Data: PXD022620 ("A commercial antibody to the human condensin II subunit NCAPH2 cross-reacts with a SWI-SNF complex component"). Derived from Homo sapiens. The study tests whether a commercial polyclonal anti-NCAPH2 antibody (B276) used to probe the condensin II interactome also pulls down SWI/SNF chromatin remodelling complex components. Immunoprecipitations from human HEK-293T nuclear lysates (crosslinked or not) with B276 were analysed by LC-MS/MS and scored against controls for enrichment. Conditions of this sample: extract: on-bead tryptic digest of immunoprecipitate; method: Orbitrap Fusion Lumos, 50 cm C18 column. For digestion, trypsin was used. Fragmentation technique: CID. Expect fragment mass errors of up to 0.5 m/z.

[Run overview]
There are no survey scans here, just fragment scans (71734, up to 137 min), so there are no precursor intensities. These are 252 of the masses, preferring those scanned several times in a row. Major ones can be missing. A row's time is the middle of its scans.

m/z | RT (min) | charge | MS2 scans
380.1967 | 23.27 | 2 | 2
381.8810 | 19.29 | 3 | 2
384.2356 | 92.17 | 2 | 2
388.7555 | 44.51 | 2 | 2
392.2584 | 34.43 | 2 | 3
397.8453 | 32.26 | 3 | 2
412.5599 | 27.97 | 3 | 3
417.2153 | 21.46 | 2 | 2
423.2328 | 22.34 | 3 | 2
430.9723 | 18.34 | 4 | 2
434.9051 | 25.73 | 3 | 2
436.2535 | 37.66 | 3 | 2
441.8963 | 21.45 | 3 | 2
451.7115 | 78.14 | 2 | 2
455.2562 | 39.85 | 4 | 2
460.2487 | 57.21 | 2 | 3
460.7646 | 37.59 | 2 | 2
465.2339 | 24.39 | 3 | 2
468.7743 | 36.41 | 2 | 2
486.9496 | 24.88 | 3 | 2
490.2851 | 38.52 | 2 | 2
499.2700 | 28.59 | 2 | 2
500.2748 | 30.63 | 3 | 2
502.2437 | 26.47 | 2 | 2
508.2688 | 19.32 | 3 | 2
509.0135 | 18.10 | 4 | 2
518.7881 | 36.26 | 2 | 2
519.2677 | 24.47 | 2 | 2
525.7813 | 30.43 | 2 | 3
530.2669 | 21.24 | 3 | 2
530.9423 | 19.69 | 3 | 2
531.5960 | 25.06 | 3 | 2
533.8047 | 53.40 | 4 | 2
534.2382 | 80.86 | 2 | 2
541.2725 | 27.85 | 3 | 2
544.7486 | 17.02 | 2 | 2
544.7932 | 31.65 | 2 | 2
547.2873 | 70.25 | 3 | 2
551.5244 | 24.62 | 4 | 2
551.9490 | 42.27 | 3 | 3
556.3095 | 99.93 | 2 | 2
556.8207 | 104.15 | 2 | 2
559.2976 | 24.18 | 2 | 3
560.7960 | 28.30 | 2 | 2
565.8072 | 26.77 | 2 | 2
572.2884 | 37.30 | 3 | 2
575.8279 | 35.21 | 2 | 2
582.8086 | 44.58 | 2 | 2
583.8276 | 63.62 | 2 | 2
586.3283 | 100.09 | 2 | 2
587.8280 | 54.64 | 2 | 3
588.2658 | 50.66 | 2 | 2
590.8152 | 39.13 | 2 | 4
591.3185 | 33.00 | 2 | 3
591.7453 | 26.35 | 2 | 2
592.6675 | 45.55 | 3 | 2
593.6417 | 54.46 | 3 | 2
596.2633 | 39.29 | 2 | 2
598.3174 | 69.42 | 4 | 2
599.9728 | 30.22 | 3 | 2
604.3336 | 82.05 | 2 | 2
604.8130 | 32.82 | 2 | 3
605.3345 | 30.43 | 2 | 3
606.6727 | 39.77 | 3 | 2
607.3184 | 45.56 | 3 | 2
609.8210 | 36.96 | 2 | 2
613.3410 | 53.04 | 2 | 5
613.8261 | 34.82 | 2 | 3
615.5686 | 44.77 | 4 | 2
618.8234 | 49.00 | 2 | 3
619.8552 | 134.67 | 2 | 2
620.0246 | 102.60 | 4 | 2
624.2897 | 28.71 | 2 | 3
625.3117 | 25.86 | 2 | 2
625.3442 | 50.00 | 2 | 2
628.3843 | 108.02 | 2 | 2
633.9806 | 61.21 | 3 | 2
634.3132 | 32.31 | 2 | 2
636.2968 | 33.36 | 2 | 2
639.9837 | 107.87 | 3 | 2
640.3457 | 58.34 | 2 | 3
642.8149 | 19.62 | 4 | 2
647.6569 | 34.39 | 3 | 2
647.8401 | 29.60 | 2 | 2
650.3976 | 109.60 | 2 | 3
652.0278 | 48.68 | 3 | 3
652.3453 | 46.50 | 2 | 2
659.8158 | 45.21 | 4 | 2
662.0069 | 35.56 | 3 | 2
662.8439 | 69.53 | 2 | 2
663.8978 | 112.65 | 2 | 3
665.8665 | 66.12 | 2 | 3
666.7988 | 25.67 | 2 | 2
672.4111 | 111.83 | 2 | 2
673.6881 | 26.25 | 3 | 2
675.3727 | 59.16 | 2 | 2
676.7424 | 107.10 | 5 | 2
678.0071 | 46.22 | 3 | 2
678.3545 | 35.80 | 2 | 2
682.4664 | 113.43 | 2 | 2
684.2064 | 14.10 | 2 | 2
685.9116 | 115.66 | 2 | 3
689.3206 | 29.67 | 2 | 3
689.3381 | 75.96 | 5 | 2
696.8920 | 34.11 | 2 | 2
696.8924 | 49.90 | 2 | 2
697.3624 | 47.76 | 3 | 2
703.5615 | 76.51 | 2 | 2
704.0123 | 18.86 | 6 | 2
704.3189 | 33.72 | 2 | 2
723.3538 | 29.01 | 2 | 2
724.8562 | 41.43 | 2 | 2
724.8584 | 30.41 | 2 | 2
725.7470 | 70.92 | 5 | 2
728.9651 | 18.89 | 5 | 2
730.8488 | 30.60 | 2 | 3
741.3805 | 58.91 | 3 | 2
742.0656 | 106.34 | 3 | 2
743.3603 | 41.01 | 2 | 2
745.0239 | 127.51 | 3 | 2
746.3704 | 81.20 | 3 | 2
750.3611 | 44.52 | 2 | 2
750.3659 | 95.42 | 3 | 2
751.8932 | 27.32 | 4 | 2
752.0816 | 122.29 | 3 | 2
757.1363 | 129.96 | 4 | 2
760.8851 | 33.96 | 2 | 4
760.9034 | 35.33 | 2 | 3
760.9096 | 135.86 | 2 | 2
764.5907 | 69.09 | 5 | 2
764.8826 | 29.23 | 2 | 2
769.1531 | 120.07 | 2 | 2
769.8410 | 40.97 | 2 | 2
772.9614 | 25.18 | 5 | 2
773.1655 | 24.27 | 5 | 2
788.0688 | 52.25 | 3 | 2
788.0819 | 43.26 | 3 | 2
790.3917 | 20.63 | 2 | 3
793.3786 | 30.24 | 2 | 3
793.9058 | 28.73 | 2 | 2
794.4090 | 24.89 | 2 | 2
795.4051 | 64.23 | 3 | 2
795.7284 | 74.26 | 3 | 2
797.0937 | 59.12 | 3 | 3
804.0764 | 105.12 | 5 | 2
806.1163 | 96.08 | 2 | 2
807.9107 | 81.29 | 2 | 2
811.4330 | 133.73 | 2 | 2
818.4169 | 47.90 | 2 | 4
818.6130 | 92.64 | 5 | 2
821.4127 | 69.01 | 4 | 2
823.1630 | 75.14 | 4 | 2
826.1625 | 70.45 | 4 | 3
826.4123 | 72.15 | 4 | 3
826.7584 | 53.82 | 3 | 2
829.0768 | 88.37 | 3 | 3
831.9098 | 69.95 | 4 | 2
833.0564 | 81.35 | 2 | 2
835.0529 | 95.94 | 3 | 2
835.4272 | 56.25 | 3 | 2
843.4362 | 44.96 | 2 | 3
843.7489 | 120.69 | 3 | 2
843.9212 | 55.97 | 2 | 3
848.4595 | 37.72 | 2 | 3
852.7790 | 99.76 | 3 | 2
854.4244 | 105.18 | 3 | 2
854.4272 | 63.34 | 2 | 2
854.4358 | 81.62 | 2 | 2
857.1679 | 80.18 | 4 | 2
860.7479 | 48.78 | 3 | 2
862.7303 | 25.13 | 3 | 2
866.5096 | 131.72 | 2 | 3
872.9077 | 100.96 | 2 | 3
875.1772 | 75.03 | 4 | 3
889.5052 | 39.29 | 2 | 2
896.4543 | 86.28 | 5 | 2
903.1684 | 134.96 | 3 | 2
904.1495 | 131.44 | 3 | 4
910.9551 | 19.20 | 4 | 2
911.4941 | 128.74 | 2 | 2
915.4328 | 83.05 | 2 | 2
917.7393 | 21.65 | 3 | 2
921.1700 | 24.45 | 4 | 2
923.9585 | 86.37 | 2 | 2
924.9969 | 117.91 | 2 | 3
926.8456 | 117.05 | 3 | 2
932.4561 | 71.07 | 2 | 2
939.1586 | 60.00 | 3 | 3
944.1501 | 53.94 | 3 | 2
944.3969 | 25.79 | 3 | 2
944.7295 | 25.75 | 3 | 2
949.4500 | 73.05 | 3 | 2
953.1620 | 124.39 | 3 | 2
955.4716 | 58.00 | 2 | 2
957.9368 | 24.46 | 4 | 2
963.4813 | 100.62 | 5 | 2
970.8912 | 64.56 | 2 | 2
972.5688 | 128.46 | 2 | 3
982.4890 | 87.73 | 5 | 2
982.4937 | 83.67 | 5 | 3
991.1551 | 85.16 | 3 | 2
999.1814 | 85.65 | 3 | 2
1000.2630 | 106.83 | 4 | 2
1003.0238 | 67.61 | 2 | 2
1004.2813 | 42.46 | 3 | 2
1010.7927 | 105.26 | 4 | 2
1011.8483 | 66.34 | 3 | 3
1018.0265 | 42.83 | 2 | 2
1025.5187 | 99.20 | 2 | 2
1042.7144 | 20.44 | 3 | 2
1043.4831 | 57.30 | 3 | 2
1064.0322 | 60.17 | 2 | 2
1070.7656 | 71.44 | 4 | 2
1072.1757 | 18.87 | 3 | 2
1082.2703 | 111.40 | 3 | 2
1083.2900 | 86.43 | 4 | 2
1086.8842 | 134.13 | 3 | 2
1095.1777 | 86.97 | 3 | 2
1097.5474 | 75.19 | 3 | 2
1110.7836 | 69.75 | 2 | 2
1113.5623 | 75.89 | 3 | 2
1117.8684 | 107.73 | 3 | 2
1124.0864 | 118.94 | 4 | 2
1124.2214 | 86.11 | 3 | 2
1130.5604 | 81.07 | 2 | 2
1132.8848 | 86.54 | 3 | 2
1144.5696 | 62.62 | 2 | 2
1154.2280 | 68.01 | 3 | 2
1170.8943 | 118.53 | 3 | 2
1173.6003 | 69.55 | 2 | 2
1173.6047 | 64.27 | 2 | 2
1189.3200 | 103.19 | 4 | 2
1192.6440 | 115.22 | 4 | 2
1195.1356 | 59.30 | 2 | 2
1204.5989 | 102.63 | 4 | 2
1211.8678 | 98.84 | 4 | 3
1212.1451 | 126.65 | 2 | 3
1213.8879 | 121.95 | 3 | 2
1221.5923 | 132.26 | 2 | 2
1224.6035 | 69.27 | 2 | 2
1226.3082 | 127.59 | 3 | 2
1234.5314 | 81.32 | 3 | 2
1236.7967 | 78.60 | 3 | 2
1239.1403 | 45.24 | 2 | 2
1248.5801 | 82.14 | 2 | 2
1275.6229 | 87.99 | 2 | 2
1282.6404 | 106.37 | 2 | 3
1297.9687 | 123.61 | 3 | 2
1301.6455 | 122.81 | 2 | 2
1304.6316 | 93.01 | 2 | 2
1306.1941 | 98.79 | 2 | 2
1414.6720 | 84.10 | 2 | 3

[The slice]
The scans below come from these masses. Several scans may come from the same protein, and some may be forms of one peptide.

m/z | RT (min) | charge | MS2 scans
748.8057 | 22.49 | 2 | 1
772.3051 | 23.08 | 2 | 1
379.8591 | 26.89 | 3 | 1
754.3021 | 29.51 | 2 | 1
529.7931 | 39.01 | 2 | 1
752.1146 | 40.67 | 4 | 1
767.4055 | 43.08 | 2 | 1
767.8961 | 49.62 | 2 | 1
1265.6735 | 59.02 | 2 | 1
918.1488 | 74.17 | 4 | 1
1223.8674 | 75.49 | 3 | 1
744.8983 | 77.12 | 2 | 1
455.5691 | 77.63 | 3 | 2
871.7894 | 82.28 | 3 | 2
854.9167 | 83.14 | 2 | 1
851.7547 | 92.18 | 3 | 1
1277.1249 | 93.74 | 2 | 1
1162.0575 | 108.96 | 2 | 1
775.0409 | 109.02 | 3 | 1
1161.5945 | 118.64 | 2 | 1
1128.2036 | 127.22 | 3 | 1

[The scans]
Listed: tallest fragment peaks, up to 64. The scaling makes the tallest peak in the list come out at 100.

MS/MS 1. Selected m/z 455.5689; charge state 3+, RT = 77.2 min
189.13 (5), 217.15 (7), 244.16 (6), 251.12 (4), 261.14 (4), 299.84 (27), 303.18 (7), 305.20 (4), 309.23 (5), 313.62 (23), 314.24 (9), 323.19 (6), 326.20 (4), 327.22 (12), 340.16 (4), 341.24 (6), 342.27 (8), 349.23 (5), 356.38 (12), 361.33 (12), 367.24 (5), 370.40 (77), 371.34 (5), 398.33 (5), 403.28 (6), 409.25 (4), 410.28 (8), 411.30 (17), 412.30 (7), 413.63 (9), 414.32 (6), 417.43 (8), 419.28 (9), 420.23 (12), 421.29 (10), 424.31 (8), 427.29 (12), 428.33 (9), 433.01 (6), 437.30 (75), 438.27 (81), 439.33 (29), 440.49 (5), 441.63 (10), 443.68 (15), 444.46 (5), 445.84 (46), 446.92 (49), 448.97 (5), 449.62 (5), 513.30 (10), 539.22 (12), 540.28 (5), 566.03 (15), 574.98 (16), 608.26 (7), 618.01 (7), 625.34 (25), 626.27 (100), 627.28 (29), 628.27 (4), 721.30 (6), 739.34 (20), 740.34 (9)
Peak identities:
189.13,a2
217.15,b2
313.62,y6 2+ or b6 2+
327.22,b3-H2O
361.33,b7-H2O 2+ or y7-H2O 2+
370.40,b7 2+ or y7 2+
413.63,b8 2+
424.31,y4
513.30,b5
539.22,y5
540.28,y5 isotope
574.98,y11 2+
626.27,y6
627.28,y6 isotope
739.34,y7
740.34,y7 isotope
Peptide call: CLKAPILSDSSCK (90%)
Protein: Serine protease 1 (PRSS1, P00760, Bos taurus), a common contaminant

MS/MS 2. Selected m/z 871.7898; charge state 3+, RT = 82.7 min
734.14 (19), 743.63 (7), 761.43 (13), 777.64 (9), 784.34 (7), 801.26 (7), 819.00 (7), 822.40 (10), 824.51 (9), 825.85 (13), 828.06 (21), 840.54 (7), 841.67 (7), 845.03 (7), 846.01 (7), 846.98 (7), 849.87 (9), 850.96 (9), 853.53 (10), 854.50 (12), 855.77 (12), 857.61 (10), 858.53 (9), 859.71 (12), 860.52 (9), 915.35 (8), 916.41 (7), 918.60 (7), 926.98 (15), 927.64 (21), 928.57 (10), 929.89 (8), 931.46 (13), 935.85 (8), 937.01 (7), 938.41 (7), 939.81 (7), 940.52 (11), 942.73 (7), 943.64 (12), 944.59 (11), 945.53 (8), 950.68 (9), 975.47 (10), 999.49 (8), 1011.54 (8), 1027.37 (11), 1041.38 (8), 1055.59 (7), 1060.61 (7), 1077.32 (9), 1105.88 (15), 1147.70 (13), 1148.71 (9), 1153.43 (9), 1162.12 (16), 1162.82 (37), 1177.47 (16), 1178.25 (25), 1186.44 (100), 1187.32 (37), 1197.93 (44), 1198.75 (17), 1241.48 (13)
Peak identities:
761.43,y7
777.64,b14 2+
926.98,b16 2+
927.64,y16 2+
1060.61,y9
1105.88,b19 2+
1147.70,y10
1148.71,y10 isotope
1162.12,b20 2+
1186.44,y21 2+
1197.93,b21 2+
Peptide call: NKPGVYTKVCNYVSWIKQTIASN (90%)
Protein: Serine protease 1 (PRSS1, P00760, Bos taurus), a common contaminant

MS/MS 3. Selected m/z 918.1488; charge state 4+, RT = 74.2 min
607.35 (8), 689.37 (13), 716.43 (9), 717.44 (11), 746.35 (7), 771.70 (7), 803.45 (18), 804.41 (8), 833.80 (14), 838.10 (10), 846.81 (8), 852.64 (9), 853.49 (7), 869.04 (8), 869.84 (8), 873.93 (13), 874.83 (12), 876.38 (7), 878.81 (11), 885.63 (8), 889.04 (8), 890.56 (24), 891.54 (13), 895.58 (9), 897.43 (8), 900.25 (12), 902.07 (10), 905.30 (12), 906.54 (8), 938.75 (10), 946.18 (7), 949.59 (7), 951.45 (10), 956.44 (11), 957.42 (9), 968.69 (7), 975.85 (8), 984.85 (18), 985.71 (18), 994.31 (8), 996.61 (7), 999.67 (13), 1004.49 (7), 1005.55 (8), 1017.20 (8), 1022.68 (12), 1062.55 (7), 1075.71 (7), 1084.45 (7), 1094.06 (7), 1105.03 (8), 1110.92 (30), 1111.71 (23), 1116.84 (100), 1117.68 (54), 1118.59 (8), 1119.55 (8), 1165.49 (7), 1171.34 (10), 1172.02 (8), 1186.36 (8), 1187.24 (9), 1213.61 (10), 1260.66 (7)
Peak identities:
689.37,y7
717.44,b7
746.35,y8
803.45,y9
804.41,y9 isotope
890.56,y10
891.54,y10 isotope
1005.55,y11
1062.55,y12
1110.92,y34-H2O 3+
1116.84,y34 3+
Peptide call: SAYPGQITSN[-17.0265]M[+15.9949]FCAGYLEGGKDSCQGDSGGPVVCSGK (25%)
Protein: Serine protease 1 (PRSS1, P00760, Bos taurus), a common contaminant, if the peptide is right

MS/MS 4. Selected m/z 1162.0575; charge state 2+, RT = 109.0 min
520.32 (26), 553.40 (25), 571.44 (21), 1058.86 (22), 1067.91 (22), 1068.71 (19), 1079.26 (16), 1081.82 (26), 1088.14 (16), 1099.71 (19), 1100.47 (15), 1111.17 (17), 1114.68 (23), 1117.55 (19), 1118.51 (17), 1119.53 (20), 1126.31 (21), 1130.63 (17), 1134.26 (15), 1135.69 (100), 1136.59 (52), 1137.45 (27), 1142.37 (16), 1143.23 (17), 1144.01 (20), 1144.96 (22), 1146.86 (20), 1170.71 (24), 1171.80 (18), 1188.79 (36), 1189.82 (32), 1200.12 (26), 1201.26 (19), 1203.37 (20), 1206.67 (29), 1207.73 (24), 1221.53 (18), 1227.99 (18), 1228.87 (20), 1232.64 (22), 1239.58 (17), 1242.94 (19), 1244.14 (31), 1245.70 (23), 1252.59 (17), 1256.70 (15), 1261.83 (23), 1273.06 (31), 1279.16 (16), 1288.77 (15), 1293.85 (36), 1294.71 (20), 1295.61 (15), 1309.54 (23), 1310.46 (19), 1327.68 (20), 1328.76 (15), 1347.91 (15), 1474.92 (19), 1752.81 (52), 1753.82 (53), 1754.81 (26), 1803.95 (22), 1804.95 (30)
Peak identities:
520.32,y5
553.40,b6-H2O
571.44,b6
1099.71,b12-H2O
1117.55,b12
1118.51,b12 isotope
1135.69,y11
1136.59,y11 isotope
1170.71,b13-H2O
1171.80,b13-H2O isotope
1188.79,b13
1189.82,b13 isotope
1206.67,y12
1207.73,y12 isotope
1245.70,b14
1293.85,y13
1294.71,y13 isotope
1474.92,b16
1752.81,y18
1753.82,y18 isotope
1803.95,b19
1804.95,b19 isotope
Peptide call: VASISLPTSCASAGTQCLISGWGN (90%)
Protein: Serine protease 1 (PRSS1, P00760, Bos taurus), a common contaminant

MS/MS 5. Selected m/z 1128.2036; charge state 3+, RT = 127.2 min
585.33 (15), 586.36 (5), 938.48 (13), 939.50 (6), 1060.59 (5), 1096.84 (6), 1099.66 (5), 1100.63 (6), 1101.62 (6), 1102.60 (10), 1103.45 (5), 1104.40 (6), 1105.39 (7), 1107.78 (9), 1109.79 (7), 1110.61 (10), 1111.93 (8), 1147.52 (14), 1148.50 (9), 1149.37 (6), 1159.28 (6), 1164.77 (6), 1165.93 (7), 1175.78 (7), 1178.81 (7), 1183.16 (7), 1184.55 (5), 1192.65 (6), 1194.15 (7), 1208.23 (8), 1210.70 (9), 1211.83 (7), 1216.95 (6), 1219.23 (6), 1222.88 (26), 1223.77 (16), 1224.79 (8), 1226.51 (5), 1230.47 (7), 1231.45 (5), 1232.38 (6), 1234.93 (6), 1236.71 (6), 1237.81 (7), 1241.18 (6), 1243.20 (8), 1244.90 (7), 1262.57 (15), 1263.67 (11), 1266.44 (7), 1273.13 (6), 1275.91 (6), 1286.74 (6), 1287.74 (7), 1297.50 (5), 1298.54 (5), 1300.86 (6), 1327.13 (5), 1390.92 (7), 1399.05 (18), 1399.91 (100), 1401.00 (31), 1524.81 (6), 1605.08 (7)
Peak identities:
585.33,b5
586.36,b5 isotope
938.48,b8
939.50,b8 isotope
1060.59,b18 2+
1147.52,y10
1148.50,y10 isotope
1222.88,y21 2+
1262.57,y11
1263.67,y11 isotope
1399.05,y24 2+
1524.81,y13
Peptide call: DIEQVPQQPTYVQALFDFDPQEDGELGFR picked at isotope +1 (80%); alternatively DIEQVPQQPTYVQ[Deamidated]ALFDFDPQEDGELGFR (5%)
The 1 Da shift has two readings: isotope or deamidation.
Protein: Growth factor receptor-bound protein 2 (GRB2, P62993)

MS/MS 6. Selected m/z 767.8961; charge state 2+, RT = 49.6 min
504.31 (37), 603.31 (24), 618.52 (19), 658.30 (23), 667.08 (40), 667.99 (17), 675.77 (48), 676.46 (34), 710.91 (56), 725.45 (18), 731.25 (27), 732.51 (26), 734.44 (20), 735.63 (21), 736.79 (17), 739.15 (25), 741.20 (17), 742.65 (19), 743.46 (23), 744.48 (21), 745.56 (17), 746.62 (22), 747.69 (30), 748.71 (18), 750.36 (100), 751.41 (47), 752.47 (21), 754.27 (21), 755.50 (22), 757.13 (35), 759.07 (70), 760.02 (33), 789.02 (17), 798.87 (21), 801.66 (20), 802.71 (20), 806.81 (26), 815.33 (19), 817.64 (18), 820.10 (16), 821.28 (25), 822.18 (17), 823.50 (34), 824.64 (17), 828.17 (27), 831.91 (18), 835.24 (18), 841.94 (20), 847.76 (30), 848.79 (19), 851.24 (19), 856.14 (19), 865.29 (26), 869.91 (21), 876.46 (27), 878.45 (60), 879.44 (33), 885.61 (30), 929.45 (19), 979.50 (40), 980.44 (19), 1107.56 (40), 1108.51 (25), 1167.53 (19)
Peak identities:
504.31,y4
603.31,y5
618.52,y11 2+
675.77,y12 2+
750.36,y6
751.41,y6 isotope
759.07,prec-H2O 2+
821.28,y7
878.45,y8
879.44,y8 isotope
979.50,y9
980.44,y9 isotope
1107.56,y10
1108.51,y10 isotope
Peptide call: AIN[Deamidated]QQTGAFVEISR (60%); alternatively AINQ[Deamidated]QTGAFVEISR (25%); alternatively AINQQ[Deamidated]TGAFVEISR (10%)
Too few site-determining ions to place the modification firmly.
Protein: Far upstream element-binding protein 2 (KHSRP, Q92945)

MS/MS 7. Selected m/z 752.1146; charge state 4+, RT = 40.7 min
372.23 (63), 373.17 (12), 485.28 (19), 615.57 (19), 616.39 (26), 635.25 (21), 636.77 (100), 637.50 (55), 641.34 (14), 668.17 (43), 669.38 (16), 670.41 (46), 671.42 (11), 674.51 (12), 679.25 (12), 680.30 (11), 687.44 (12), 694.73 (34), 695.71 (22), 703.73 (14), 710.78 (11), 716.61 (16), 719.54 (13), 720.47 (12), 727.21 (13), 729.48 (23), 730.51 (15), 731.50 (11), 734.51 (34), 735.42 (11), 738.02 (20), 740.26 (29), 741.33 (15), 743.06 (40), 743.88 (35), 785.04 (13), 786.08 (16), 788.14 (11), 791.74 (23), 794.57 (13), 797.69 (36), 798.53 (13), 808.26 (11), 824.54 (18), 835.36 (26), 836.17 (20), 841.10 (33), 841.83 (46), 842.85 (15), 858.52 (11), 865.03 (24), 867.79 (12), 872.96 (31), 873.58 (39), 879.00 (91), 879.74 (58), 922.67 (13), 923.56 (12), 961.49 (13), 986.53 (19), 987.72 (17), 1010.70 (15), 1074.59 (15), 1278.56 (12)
Peak identities:
372.23,y4
373.17,y4 isotope
485.28,y5
616.39,y6
729.48,y7
797.69,b24 3+
841.10,b25 3+
858.52,y8
872.96,b18-H2O 2+ or b26-H2O 3+
879.00,b26 3+
986.53,y9
1010.70,b21 2+
1074.59,b22 2+
Peptide call: GRGGPPGQFHDNAN[Deamidated]GGQNGTVQEIMIPAGK (20%); alternatively GRGGPPGQFHDNANGGQN[Deamidated]GTVQEIMIPAGK (10%)
Too few site-determining ions to place the modification firmly.
Protein: Far upstream element-binding protein 2 (KHSRP, Q92945), if the peptide is right

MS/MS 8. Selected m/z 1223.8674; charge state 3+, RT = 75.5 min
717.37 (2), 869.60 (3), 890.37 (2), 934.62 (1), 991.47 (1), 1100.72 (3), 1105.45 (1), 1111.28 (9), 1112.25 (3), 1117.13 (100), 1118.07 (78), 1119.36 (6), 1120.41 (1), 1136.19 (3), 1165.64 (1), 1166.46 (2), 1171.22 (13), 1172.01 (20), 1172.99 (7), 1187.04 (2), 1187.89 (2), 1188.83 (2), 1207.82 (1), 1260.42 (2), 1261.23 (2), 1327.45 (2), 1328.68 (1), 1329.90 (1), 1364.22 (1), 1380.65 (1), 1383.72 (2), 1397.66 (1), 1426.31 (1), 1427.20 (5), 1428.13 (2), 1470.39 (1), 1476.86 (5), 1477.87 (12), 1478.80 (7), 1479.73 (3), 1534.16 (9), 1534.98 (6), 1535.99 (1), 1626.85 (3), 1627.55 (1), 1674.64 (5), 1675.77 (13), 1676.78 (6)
Peak identities:
869.60,y19 2+
890.37,y10
1100.72,y23 2+
1111.28,y34-NH3 3+ or y34-H2O 3+
1117.13,y34 3+
1136.19,y24 2+
1171.22,y35 3+
1674.64,y34 2+
Peptide call: SAYPGQITSN[-17.0265]M[+15.9949]FCAGYLEGGKDSCQGDSGGPVVCSGK (35%)
Protein: Serine protease 1 (PRSS1, P00760, Bos taurus), a common contaminant, if the peptide is right

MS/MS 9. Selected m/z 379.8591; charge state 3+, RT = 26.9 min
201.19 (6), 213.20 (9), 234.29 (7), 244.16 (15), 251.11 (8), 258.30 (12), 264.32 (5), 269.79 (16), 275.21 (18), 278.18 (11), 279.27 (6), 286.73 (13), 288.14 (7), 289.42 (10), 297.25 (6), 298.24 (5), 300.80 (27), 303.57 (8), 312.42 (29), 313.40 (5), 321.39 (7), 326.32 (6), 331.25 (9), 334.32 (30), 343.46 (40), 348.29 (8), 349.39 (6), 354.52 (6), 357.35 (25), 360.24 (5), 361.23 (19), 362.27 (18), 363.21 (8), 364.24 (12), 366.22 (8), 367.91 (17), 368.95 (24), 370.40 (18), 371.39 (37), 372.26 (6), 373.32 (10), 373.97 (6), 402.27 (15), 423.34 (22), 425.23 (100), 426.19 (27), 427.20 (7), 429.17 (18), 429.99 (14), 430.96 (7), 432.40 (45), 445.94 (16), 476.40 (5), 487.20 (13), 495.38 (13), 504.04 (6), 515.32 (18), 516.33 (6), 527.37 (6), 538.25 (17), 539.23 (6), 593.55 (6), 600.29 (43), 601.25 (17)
Peak identities:
244.16,b4 2+
269.79,y4 2+
275.21,b2
278.18,y2
300.80,b5 2+
326.32,y5 2+
357.35,b6 2+
425.23,y3
426.19,y3 isotope
432.40,y7 2+
487.20,b4
538.25,y4
539.23,y4 isotope
600.29,b5
601.25,b5 isotope
Peptide call: HHPDLIFCR (90%)
Protein: PHD finger-like domain-containing protein 5A (PHF5A, Q7RTV0)

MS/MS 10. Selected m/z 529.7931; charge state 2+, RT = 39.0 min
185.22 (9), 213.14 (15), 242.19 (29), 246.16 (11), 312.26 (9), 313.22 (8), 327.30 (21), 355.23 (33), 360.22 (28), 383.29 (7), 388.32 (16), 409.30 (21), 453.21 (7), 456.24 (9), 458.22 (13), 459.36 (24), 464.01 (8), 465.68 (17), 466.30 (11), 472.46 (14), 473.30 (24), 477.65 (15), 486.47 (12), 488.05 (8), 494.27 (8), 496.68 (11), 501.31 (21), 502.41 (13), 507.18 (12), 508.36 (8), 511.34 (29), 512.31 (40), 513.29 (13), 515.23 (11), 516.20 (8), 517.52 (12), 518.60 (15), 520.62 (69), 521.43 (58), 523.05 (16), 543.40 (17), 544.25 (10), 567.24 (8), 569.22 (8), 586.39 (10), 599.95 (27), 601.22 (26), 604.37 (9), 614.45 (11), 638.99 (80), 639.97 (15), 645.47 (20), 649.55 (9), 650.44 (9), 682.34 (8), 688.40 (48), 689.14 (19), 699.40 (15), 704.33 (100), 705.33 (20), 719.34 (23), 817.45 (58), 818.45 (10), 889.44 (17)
Peak identities:
242.19,b3
246.16,y2
327.30,a4
355.23,b4
360.22,y3
409.30,y7 2+
456.24,y4-NH3
458.22,b5
473.30,y4
494.27,y9 2+
520.62,prec-H2O 2+
569.22,b6-NH3
586.39,b6
601.22,y5
682.34,b7-NH3
699.40,b7
704.33,y6
705.33,y6 isotope
817.45,y7
818.45,y7 isotope
Peptide call: AGIICQLNAR (90%)
Protein: DNA replication licensing factor MCM4 (MCM4, P33991)

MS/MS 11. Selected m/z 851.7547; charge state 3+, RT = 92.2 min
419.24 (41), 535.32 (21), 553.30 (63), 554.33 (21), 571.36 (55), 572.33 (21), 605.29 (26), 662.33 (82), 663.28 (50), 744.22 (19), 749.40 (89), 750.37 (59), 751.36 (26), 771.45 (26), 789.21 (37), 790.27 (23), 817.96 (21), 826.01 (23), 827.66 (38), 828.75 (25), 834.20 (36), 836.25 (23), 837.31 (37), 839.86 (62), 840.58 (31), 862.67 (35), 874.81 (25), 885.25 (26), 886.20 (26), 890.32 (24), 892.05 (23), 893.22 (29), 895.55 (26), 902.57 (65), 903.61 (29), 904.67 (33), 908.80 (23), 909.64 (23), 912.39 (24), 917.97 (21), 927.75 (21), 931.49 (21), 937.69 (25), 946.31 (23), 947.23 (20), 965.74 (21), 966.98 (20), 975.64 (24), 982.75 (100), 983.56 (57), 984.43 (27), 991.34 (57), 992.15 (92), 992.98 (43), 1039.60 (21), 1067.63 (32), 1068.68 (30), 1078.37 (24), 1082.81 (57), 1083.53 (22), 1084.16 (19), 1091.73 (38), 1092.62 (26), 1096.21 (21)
Peak identities:
419.24,y4
553.30,b6-H2O
554.33,b6-H2O isotope
571.36,b6
572.33,b6 isotope
605.29,y5
662.33,y6
749.40,y7
902.57,b19 2+
931.49,a10
975.64,y9
991.34,y20 2+
1067.63,b22 2+
1091.73,y22 2+
1096.21,b23 2+
Peptide call: VASISLPTSCASAGTQCLISGWGNTK picked at isotope +1 (90%)
Protein: Serine protease 1 (PRSS1, P00760, Bos taurus), a common contaminant

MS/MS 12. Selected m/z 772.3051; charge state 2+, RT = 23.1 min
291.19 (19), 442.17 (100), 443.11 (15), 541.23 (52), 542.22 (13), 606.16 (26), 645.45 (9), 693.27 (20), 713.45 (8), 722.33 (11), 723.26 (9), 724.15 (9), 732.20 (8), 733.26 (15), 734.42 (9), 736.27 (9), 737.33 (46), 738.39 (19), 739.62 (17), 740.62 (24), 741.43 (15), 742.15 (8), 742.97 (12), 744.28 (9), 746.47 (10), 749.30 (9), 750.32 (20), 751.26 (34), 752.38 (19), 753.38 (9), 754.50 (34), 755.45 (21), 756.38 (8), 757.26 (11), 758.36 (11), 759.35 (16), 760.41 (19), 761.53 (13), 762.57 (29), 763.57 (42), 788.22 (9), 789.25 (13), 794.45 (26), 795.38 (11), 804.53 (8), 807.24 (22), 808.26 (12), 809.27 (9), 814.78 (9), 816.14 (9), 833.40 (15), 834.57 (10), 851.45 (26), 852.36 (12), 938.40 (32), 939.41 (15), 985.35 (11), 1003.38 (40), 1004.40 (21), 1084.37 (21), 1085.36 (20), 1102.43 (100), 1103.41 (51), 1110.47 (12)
Peak identities:
291.19,y3
442.17,y4
443.11,y4 isotope
541.23,y5
542.22,y5 isotope
606.16,b6
693.27,b7
732.20,b8-H2O
733.26,b8-NH3
737.33,y7
738.39,y7 isotope
750.32,b8
763.57,prec-H2O 2+
789.25,b9-H2O
794.45,y8
795.38,y8 isotope
807.24,b9
808.26,b9 isotope
833.40,y9-H2O
834.57,y9-H2O isotope
851.45,y9
852.36,y9 isotope
938.40,y10
939.41,y10 isotope
985.35,b11-H2O
1003.38,b11
1004.40,b11 isotope
1084.37,b12-H2O
1102.43,b12
1103.41,b12 isotope
1110.47,y12
Peptide call: DSCQGDSGGPVVC[+47.9847]SGK (25%)
Protein: Serine protease 1 (PRSS1, P00760, Bos taurus), a common contaminant, if the peptide is right

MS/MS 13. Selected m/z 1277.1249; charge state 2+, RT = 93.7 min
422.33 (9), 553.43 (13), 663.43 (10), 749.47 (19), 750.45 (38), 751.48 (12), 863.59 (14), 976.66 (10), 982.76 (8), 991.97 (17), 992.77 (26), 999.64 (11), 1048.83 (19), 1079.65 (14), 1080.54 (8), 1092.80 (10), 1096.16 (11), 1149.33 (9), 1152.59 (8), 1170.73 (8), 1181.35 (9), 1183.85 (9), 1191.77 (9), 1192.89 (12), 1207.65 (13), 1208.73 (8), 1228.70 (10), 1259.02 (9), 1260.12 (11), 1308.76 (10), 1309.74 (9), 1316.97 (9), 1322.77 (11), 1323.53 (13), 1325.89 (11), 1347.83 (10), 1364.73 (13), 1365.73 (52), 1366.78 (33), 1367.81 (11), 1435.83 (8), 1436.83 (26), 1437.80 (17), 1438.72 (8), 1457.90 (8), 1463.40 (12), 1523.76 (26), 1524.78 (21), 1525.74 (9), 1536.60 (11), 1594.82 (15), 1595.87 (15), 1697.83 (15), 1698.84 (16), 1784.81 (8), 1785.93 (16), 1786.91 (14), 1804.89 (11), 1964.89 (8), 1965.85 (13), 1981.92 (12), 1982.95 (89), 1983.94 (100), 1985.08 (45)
Against scan 4, the neutral mass is about 230.13 Da heavier. Moved by the same mass: scan 4's y5 to 750.45 (y7 here), y11 to 1365.73 (y13 here), y12 to 1436.83 (y14 here), y13 to 1523.76 (y15 here), y18 to 1982.95 (y20 here).
Peak identities:
553.43,b6-H2O
663.43,y6
750.45,y7
863.59,y8
976.66,y9
991.97,y20 2+
1048.83,y21 2+
1079.65,y10
1080.54,y10 isotope
1170.73,b13-H2O
1207.65,y11
1208.73,y11 isotope
1308.76,y12
1309.74,y12 isotope
1365.73,y13
1366.78,y13 isotope
1436.83,y14
1437.80,y14 isotope
1457.90,b16-NH3
1523.76,y15
1524.78,y15 isotope
1594.82,y16
1595.87,y16 isotope
1697.83,y17
1698.84,y17 isotope
1784.81,y18
1785.93,b19-H2O
1982.95,y20
1983.94,y20 isotope
Peptide call: VASISLPTSCASAGTQCLISGWGN[+0.9840]TK (85%)
Protein: Serine protease 1 (PRSS1, P00760, Bos taurus), a common contaminant

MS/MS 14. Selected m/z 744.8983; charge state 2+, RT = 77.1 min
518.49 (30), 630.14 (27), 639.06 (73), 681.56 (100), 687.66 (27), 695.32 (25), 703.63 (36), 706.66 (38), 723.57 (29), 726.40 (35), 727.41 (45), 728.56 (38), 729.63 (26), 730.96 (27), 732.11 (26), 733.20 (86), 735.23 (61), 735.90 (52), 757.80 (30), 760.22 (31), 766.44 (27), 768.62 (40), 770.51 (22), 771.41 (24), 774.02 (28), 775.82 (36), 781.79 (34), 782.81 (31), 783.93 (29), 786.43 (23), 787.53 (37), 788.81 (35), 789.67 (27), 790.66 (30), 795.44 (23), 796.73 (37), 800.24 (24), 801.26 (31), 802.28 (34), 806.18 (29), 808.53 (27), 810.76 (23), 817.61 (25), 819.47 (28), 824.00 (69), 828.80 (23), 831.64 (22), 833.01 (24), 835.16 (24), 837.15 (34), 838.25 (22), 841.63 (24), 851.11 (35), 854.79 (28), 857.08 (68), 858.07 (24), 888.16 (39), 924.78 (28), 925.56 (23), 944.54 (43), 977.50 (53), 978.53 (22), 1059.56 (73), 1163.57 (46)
Peak identities:
639.06,y12 2+
735.90,prec-H2O 2+
819.47,y8
977.50,y10
978.53,y10 isotope
1163.57,y11
Peptide call: LVIWGTDVNVAACK (90%)
Protein: DNA replication licensing factor MCM4 (MCM4, P33991)

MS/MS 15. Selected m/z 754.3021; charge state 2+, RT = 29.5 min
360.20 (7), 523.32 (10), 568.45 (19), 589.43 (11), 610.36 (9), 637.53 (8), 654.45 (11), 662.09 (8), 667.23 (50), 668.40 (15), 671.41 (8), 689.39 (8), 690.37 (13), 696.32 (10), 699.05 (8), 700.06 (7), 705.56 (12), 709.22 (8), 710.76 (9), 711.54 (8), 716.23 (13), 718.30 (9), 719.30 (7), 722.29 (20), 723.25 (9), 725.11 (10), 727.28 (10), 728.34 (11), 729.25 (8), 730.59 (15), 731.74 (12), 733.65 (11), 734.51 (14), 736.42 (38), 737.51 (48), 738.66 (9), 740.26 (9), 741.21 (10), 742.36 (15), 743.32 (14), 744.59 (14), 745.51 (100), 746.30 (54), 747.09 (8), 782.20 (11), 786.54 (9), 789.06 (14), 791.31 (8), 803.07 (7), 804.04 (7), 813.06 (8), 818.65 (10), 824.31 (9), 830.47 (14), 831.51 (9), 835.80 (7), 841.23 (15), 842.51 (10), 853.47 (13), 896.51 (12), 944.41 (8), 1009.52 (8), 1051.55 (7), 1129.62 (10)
Peak identities:
360.20,y3
523.32,y4
610.36,y5
667.23,y6
668.40,y6 isotope
745.51,prec-H2O 2+
824.31,b7-NH3
830.47,y7
831.51,y7 isotope
841.23,b7
944.41,y8
Peptide call: ICDECNYGSYQGR (90%)
Protein: PHD finger-like domain-containing protein 5A (PHF5A, Q7RTV0)

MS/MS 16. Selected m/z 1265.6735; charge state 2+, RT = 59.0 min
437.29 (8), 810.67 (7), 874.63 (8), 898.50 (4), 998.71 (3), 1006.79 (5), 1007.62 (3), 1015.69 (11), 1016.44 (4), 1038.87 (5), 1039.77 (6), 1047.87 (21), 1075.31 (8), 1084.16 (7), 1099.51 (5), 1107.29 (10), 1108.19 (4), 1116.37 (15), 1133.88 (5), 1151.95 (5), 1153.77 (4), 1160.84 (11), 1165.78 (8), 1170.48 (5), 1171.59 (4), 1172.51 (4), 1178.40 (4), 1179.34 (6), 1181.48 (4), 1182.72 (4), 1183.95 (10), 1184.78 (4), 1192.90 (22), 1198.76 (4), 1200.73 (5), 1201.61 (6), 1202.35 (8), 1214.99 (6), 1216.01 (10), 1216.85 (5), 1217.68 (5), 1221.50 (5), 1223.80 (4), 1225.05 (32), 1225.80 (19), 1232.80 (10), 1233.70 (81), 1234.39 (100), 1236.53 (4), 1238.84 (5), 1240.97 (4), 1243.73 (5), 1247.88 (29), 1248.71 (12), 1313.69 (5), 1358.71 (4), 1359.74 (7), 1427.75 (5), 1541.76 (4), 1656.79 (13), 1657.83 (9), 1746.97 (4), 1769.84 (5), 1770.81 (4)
Peak identities:
437.29,b4
874.63,y7
898.50,b8
1015.69,b18 2+
1047.87,y18 2+
1099.51,b10
1107.29,y19-H2O 2+
1116.37,y19 2+
1165.78,y20 2+
1182.72,b11-H2O
1192.90,b21 2+
1313.69,b12
1427.75,b13
1541.76,b14
1656.79,b15
1657.83,b15 isotope
1746.97,y15
1769.84,b16
1770.81,b16 isotope
Peptide call: SIVHPSYNSNTLNNDIM[Oxidation]LIKLK (99%)
Protein: Serine protease 1 (PRSS1, P00760, Bos taurus), a common contaminant

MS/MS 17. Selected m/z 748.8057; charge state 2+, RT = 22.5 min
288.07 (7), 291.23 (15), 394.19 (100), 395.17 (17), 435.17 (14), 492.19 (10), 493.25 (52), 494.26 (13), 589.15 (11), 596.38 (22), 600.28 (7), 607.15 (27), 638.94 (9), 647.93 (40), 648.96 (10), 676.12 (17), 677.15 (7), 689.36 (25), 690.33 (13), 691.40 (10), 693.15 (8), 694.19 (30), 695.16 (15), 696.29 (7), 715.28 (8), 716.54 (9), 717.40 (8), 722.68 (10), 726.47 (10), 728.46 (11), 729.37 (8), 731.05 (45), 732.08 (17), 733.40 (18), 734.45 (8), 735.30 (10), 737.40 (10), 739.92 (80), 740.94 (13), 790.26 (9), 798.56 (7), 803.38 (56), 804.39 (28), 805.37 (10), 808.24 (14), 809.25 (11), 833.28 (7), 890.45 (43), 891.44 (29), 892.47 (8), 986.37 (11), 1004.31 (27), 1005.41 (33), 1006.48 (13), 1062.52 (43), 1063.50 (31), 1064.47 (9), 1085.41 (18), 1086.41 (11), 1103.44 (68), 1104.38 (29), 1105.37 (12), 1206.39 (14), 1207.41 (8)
Peak identities:
288.07,b3-H2O
291.23,y3
394.19,y4
395.17,y4 isotope
435.17,b4
492.19,b5
493.25,y5
494.26,y5 isotope
589.15,b6-H2O
596.38,y13 2+
607.15,b6
647.93,y14 2+
676.12,b7-H2O
689.36,y7
690.33,y7 isotope
694.19,b7
695.16,b7 isotope
739.92,prec-H2O 2+
790.26,b9-H2O
803.38,y9
804.39,y9 isotope
808.24,b9
890.45,y10
891.44,y10 isotope
986.37,b11-H2O
1004.31,b11
1005.41,y11
1006.48,y11 isotope
1062.52,y12
1063.50,y12 isotope
1085.41,b12-H2O
1103.44,b12
1104.38,b12 isotope
1206.39,b13
1207.41,b13 isotope
Peptide call: DSCQ[+0.9840]GDSGGPVVCSGK (90%)
Protein: Serine protease 1 (PRSS1, P00760, Bos taurus), a common contaminant

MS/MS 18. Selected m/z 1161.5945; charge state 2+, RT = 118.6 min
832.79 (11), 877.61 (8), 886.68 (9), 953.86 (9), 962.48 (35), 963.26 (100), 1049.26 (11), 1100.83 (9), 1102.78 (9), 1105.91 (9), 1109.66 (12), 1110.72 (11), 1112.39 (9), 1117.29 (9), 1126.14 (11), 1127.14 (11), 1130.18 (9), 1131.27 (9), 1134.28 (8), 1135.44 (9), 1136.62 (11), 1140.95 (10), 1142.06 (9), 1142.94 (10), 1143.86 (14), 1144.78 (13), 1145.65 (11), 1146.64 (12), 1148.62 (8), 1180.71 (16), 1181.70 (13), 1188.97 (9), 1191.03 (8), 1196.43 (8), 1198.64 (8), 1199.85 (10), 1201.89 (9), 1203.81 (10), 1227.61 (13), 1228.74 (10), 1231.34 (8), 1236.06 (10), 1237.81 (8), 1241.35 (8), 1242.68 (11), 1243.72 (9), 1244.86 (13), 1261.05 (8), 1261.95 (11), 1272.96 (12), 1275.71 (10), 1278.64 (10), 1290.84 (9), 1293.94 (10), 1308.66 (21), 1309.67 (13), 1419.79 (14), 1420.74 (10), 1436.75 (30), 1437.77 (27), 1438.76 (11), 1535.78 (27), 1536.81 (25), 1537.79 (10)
Peak identities:
877.61,y7
886.68,b8
962.48,y16 2+
1109.66,y9
1180.71,y10
1181.70,y10 isotope
1308.66,y11
1309.67,y11 isotope
1436.75,y12
1437.77,y12 isotope
1535.78,y13
1536.81,y13 isotope
Peptide call: IIGDPYKVQQACEMVMDILR (90%)
Protein: Far upstream element-binding protein 2 (KHSRP, Q92945)

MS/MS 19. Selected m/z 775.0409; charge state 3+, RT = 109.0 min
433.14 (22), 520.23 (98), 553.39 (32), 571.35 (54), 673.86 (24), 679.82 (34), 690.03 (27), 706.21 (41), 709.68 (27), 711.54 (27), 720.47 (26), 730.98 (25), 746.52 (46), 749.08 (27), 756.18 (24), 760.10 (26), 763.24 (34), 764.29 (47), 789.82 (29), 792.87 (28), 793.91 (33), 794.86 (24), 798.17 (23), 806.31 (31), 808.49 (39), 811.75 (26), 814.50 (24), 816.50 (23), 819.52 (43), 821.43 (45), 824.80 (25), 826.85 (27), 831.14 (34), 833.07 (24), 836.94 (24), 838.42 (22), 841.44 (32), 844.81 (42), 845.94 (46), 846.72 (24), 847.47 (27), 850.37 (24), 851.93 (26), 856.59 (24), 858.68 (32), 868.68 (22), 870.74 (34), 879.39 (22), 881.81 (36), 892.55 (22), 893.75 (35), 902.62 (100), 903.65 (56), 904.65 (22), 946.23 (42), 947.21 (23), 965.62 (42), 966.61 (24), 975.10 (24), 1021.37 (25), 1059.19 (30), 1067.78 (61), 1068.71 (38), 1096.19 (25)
Against scan 13, the neutral mass is about 230.13 Da lighter. Moved by the same mass: scan 13's y6 to 433.14 (y4 here), y7 to 520.23 (y5 here), y9 to 746.52 (y7 here).
Peak identities:
433.14,y4
520.23,y5
571.35,b6
673.86,b15 2+
746.52,y7
836.94,b18-H2O 2+
838.42,b9-H2O
845.94,b18 2+
856.59,b9
902.62,b19 2+
946.23,b20 2+
1067.78,b22 2+
1096.19,b23 2+
Peptide call: VASISLPTSCASAGTQCLISGWGN (60%)
Protein: Serine protease 1 (PRSS1, P00760, Bos taurus), a common contaminant, if the peptide is right

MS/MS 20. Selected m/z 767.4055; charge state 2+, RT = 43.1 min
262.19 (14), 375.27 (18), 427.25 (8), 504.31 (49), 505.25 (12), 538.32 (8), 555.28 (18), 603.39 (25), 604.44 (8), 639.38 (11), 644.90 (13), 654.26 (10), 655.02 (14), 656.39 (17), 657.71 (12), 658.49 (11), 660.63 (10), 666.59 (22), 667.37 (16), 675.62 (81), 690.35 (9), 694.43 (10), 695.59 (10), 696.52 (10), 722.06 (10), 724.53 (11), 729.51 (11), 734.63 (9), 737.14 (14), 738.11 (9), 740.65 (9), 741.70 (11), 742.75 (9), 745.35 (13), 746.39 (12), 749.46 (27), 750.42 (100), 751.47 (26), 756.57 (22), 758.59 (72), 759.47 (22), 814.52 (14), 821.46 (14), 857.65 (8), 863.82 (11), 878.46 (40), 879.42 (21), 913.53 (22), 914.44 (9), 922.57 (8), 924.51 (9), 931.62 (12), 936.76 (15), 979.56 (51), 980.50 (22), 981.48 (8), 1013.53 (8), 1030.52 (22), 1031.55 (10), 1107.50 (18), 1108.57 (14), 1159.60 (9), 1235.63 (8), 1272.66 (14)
Peak identities:
262.19,y2
375.27,y3
427.25,b4
504.31,y4
505.25,y4 isotope
538.32,b5-NH3
555.28,b5
603.39,y5
604.44,y5 isotope
639.38,b6-NH3
656.39,b6
675.62,y12 2+
750.42,y6
751.47,y6 isotope
758.59,prec-H2O 2+
821.46,y7
878.46,y8
879.42,y8 isotope
913.53,b9-H2O
931.62,b9
979.56,y9
980.50,y9 isotope
1013.53,b10-NH3
1030.52,b10
1031.55,b10 isotope
1107.50,y10
1108.57,y10 isotope
1159.60,b11
1235.63,y11
1272.66,b12
Peptide call: AINQQTGAFVEISR (99%)
Protein: Far upstream element-binding protein 2 (KHSRP, Q92945)

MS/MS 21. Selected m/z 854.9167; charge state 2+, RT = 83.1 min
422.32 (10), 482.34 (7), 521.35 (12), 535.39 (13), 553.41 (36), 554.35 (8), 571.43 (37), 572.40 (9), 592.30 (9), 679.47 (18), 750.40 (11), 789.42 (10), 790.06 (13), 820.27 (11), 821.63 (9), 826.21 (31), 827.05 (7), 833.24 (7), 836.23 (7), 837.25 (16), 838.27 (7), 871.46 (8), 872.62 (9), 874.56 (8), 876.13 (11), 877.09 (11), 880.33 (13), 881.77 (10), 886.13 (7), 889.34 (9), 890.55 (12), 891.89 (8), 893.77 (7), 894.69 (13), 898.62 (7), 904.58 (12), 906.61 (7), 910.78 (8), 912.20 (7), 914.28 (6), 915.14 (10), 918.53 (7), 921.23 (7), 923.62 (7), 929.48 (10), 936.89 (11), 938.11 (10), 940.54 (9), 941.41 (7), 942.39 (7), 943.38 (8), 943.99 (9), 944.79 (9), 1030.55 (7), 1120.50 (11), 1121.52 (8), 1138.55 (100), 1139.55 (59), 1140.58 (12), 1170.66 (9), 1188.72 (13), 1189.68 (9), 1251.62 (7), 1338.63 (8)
Against scan 4, the neutral mass is about 614.28 Da lighter. The peaks in common include scan 4's b6 and b13. Moved by the same mass: that scan's y11 to 521.35 (y5 here), y12 to 592.30 (y6 here), y13 to 679.47 (y7 here), y18 to 1138.55 (y12 here).
Peak identities:
521.35,y5
553.41,b6-H2O
554.35,b6-H2O isotope
571.43,b6
572.40,b6 isotope
592.30,y6
679.47,y7
750.40,y8
940.54,y10
941.41,y10 isotope
1030.55,b11
1138.55,y12
1139.55,y12 isotope
1170.66,b13-H2O
1188.72,b13
1189.68,b13 isotope
1251.62,y13
1338.63,y14
Peptide call: VASISLPTSCASAGTQCL (90%)
Protein: Serine protease 1 (PRSS1, P00760, Bos taurus), a common contaminant

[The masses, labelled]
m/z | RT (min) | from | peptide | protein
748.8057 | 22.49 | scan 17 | DSCQ[+0.9840]GDSGGPVVCSGK | PRSS1 of Bos taurus, a contaminant
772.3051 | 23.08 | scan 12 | DSCQGDSGGPVVC[+47.9847]SGK (only a guess) | PRSS1 of Bos taurus, a contaminant, if the peptide is right
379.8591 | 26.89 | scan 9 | HHPDLIFCR | PHF5A
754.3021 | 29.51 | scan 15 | ICDECNYGSYQGR | PHF5A
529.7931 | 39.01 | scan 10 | AGIICQLNAR | MCM4
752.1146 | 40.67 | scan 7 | GRGGPPGQFHDNAN[Deamidated]GGQNGTVQEIMIPAGK (only a guess) | KHSRP, if the peptide is right
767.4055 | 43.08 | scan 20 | AINQQTGAFVEISR | KHSRP
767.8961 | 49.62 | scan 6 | AIN[Deamidated]QQTGAFVEISR (site uncertain) | KHSRP
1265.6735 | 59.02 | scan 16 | SIVHPSYNSNTLNNDIM[Oxidation]LIKLK | PRSS1 of Bos taurus, a contaminant
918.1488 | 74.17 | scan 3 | SAYPGQITSN[-17.0265]M[+15.9949]FCAGYLEGGKDSCQGDSGGPVVCSGK (only a guess) | PRSS1 of Bos taurus, a contaminant, if the peptide is right
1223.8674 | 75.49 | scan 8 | SAYPGQITSN[-17.0265]M[+15.9949]FCAGYLEGGKDSCQGDSGGPVVCSGK (only a guess) | PRSS1 of Bos taurus, a contaminant, if the peptide is right
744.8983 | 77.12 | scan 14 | LVIWGTDVNVAACK | MCM4
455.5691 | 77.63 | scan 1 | CLKAPILSDSSCK | PRSS1 of Bos taurus, a contaminant
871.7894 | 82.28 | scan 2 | NKPGVYTKVCNYVSWIKQTIASN | PRSS1 of Bos taurus, a contaminant
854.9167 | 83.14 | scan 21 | VASISLPTSCASAGTQCL | PRSS1 of Bos taurus, a contaminant
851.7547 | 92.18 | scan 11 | VASISLPTSCASAGTQCLISGWGNTK picked at isotope +1 | PRSS1 of Bos taurus, a contaminant
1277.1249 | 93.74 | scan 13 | VASISLPTSCASAGTQCLISGWGN[+0.9840]TK | PRSS1 of Bos taurus, a contaminant
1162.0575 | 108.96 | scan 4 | VASISLPTSCASAGTQCLISGWGN | PRSS1 of Bos taurus, a contaminant
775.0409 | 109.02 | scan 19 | VASISLPTSCASAGTQCLISGWGN (uncertain) | PRSS1 of Bos taurus, a contaminant, if the peptide is right
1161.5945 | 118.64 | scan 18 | IIGDPYKVQQACEMVMDILR | KHSRP
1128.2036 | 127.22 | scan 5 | DIEQVPQQPTYVQALFDFDPQEDGELGFR picked at isotope +1 (uncertain) | GRB2

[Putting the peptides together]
- Scans 1, 2, 4, 11, 13, 16, 17 and 21: 7 peptides of Serine protease 1 (PRSS1, P00760, Bos taurus), a common contaminant. These scans cover residues 93-114, 123-148, 160-172, 194-209 and 224-246 of its 246 residues. Scans 3, 8, 12 and 19 may belong here too.
- Scans 6, 18 and 20: 2 peptides of Far upstream element-binding protein 2 (KHSRP, Q92945). These scans cover residues 285-304 and 449-462 of its 711 residues. Scan 7 may belong here too.
- Scans 9 and 15: 2 peptides of PHD finger-like domain-containing protein 5A (PHF5A, Q7RTV0). These scans cover residues 4-12 and 45-57 of its 110 residues.
- Scans 10 and 14: 2 peptides of DNA replication licensing factor MCM4 (MCM4, P33991). These scans cover residues 150-163 and 601-610 of its 863 residues.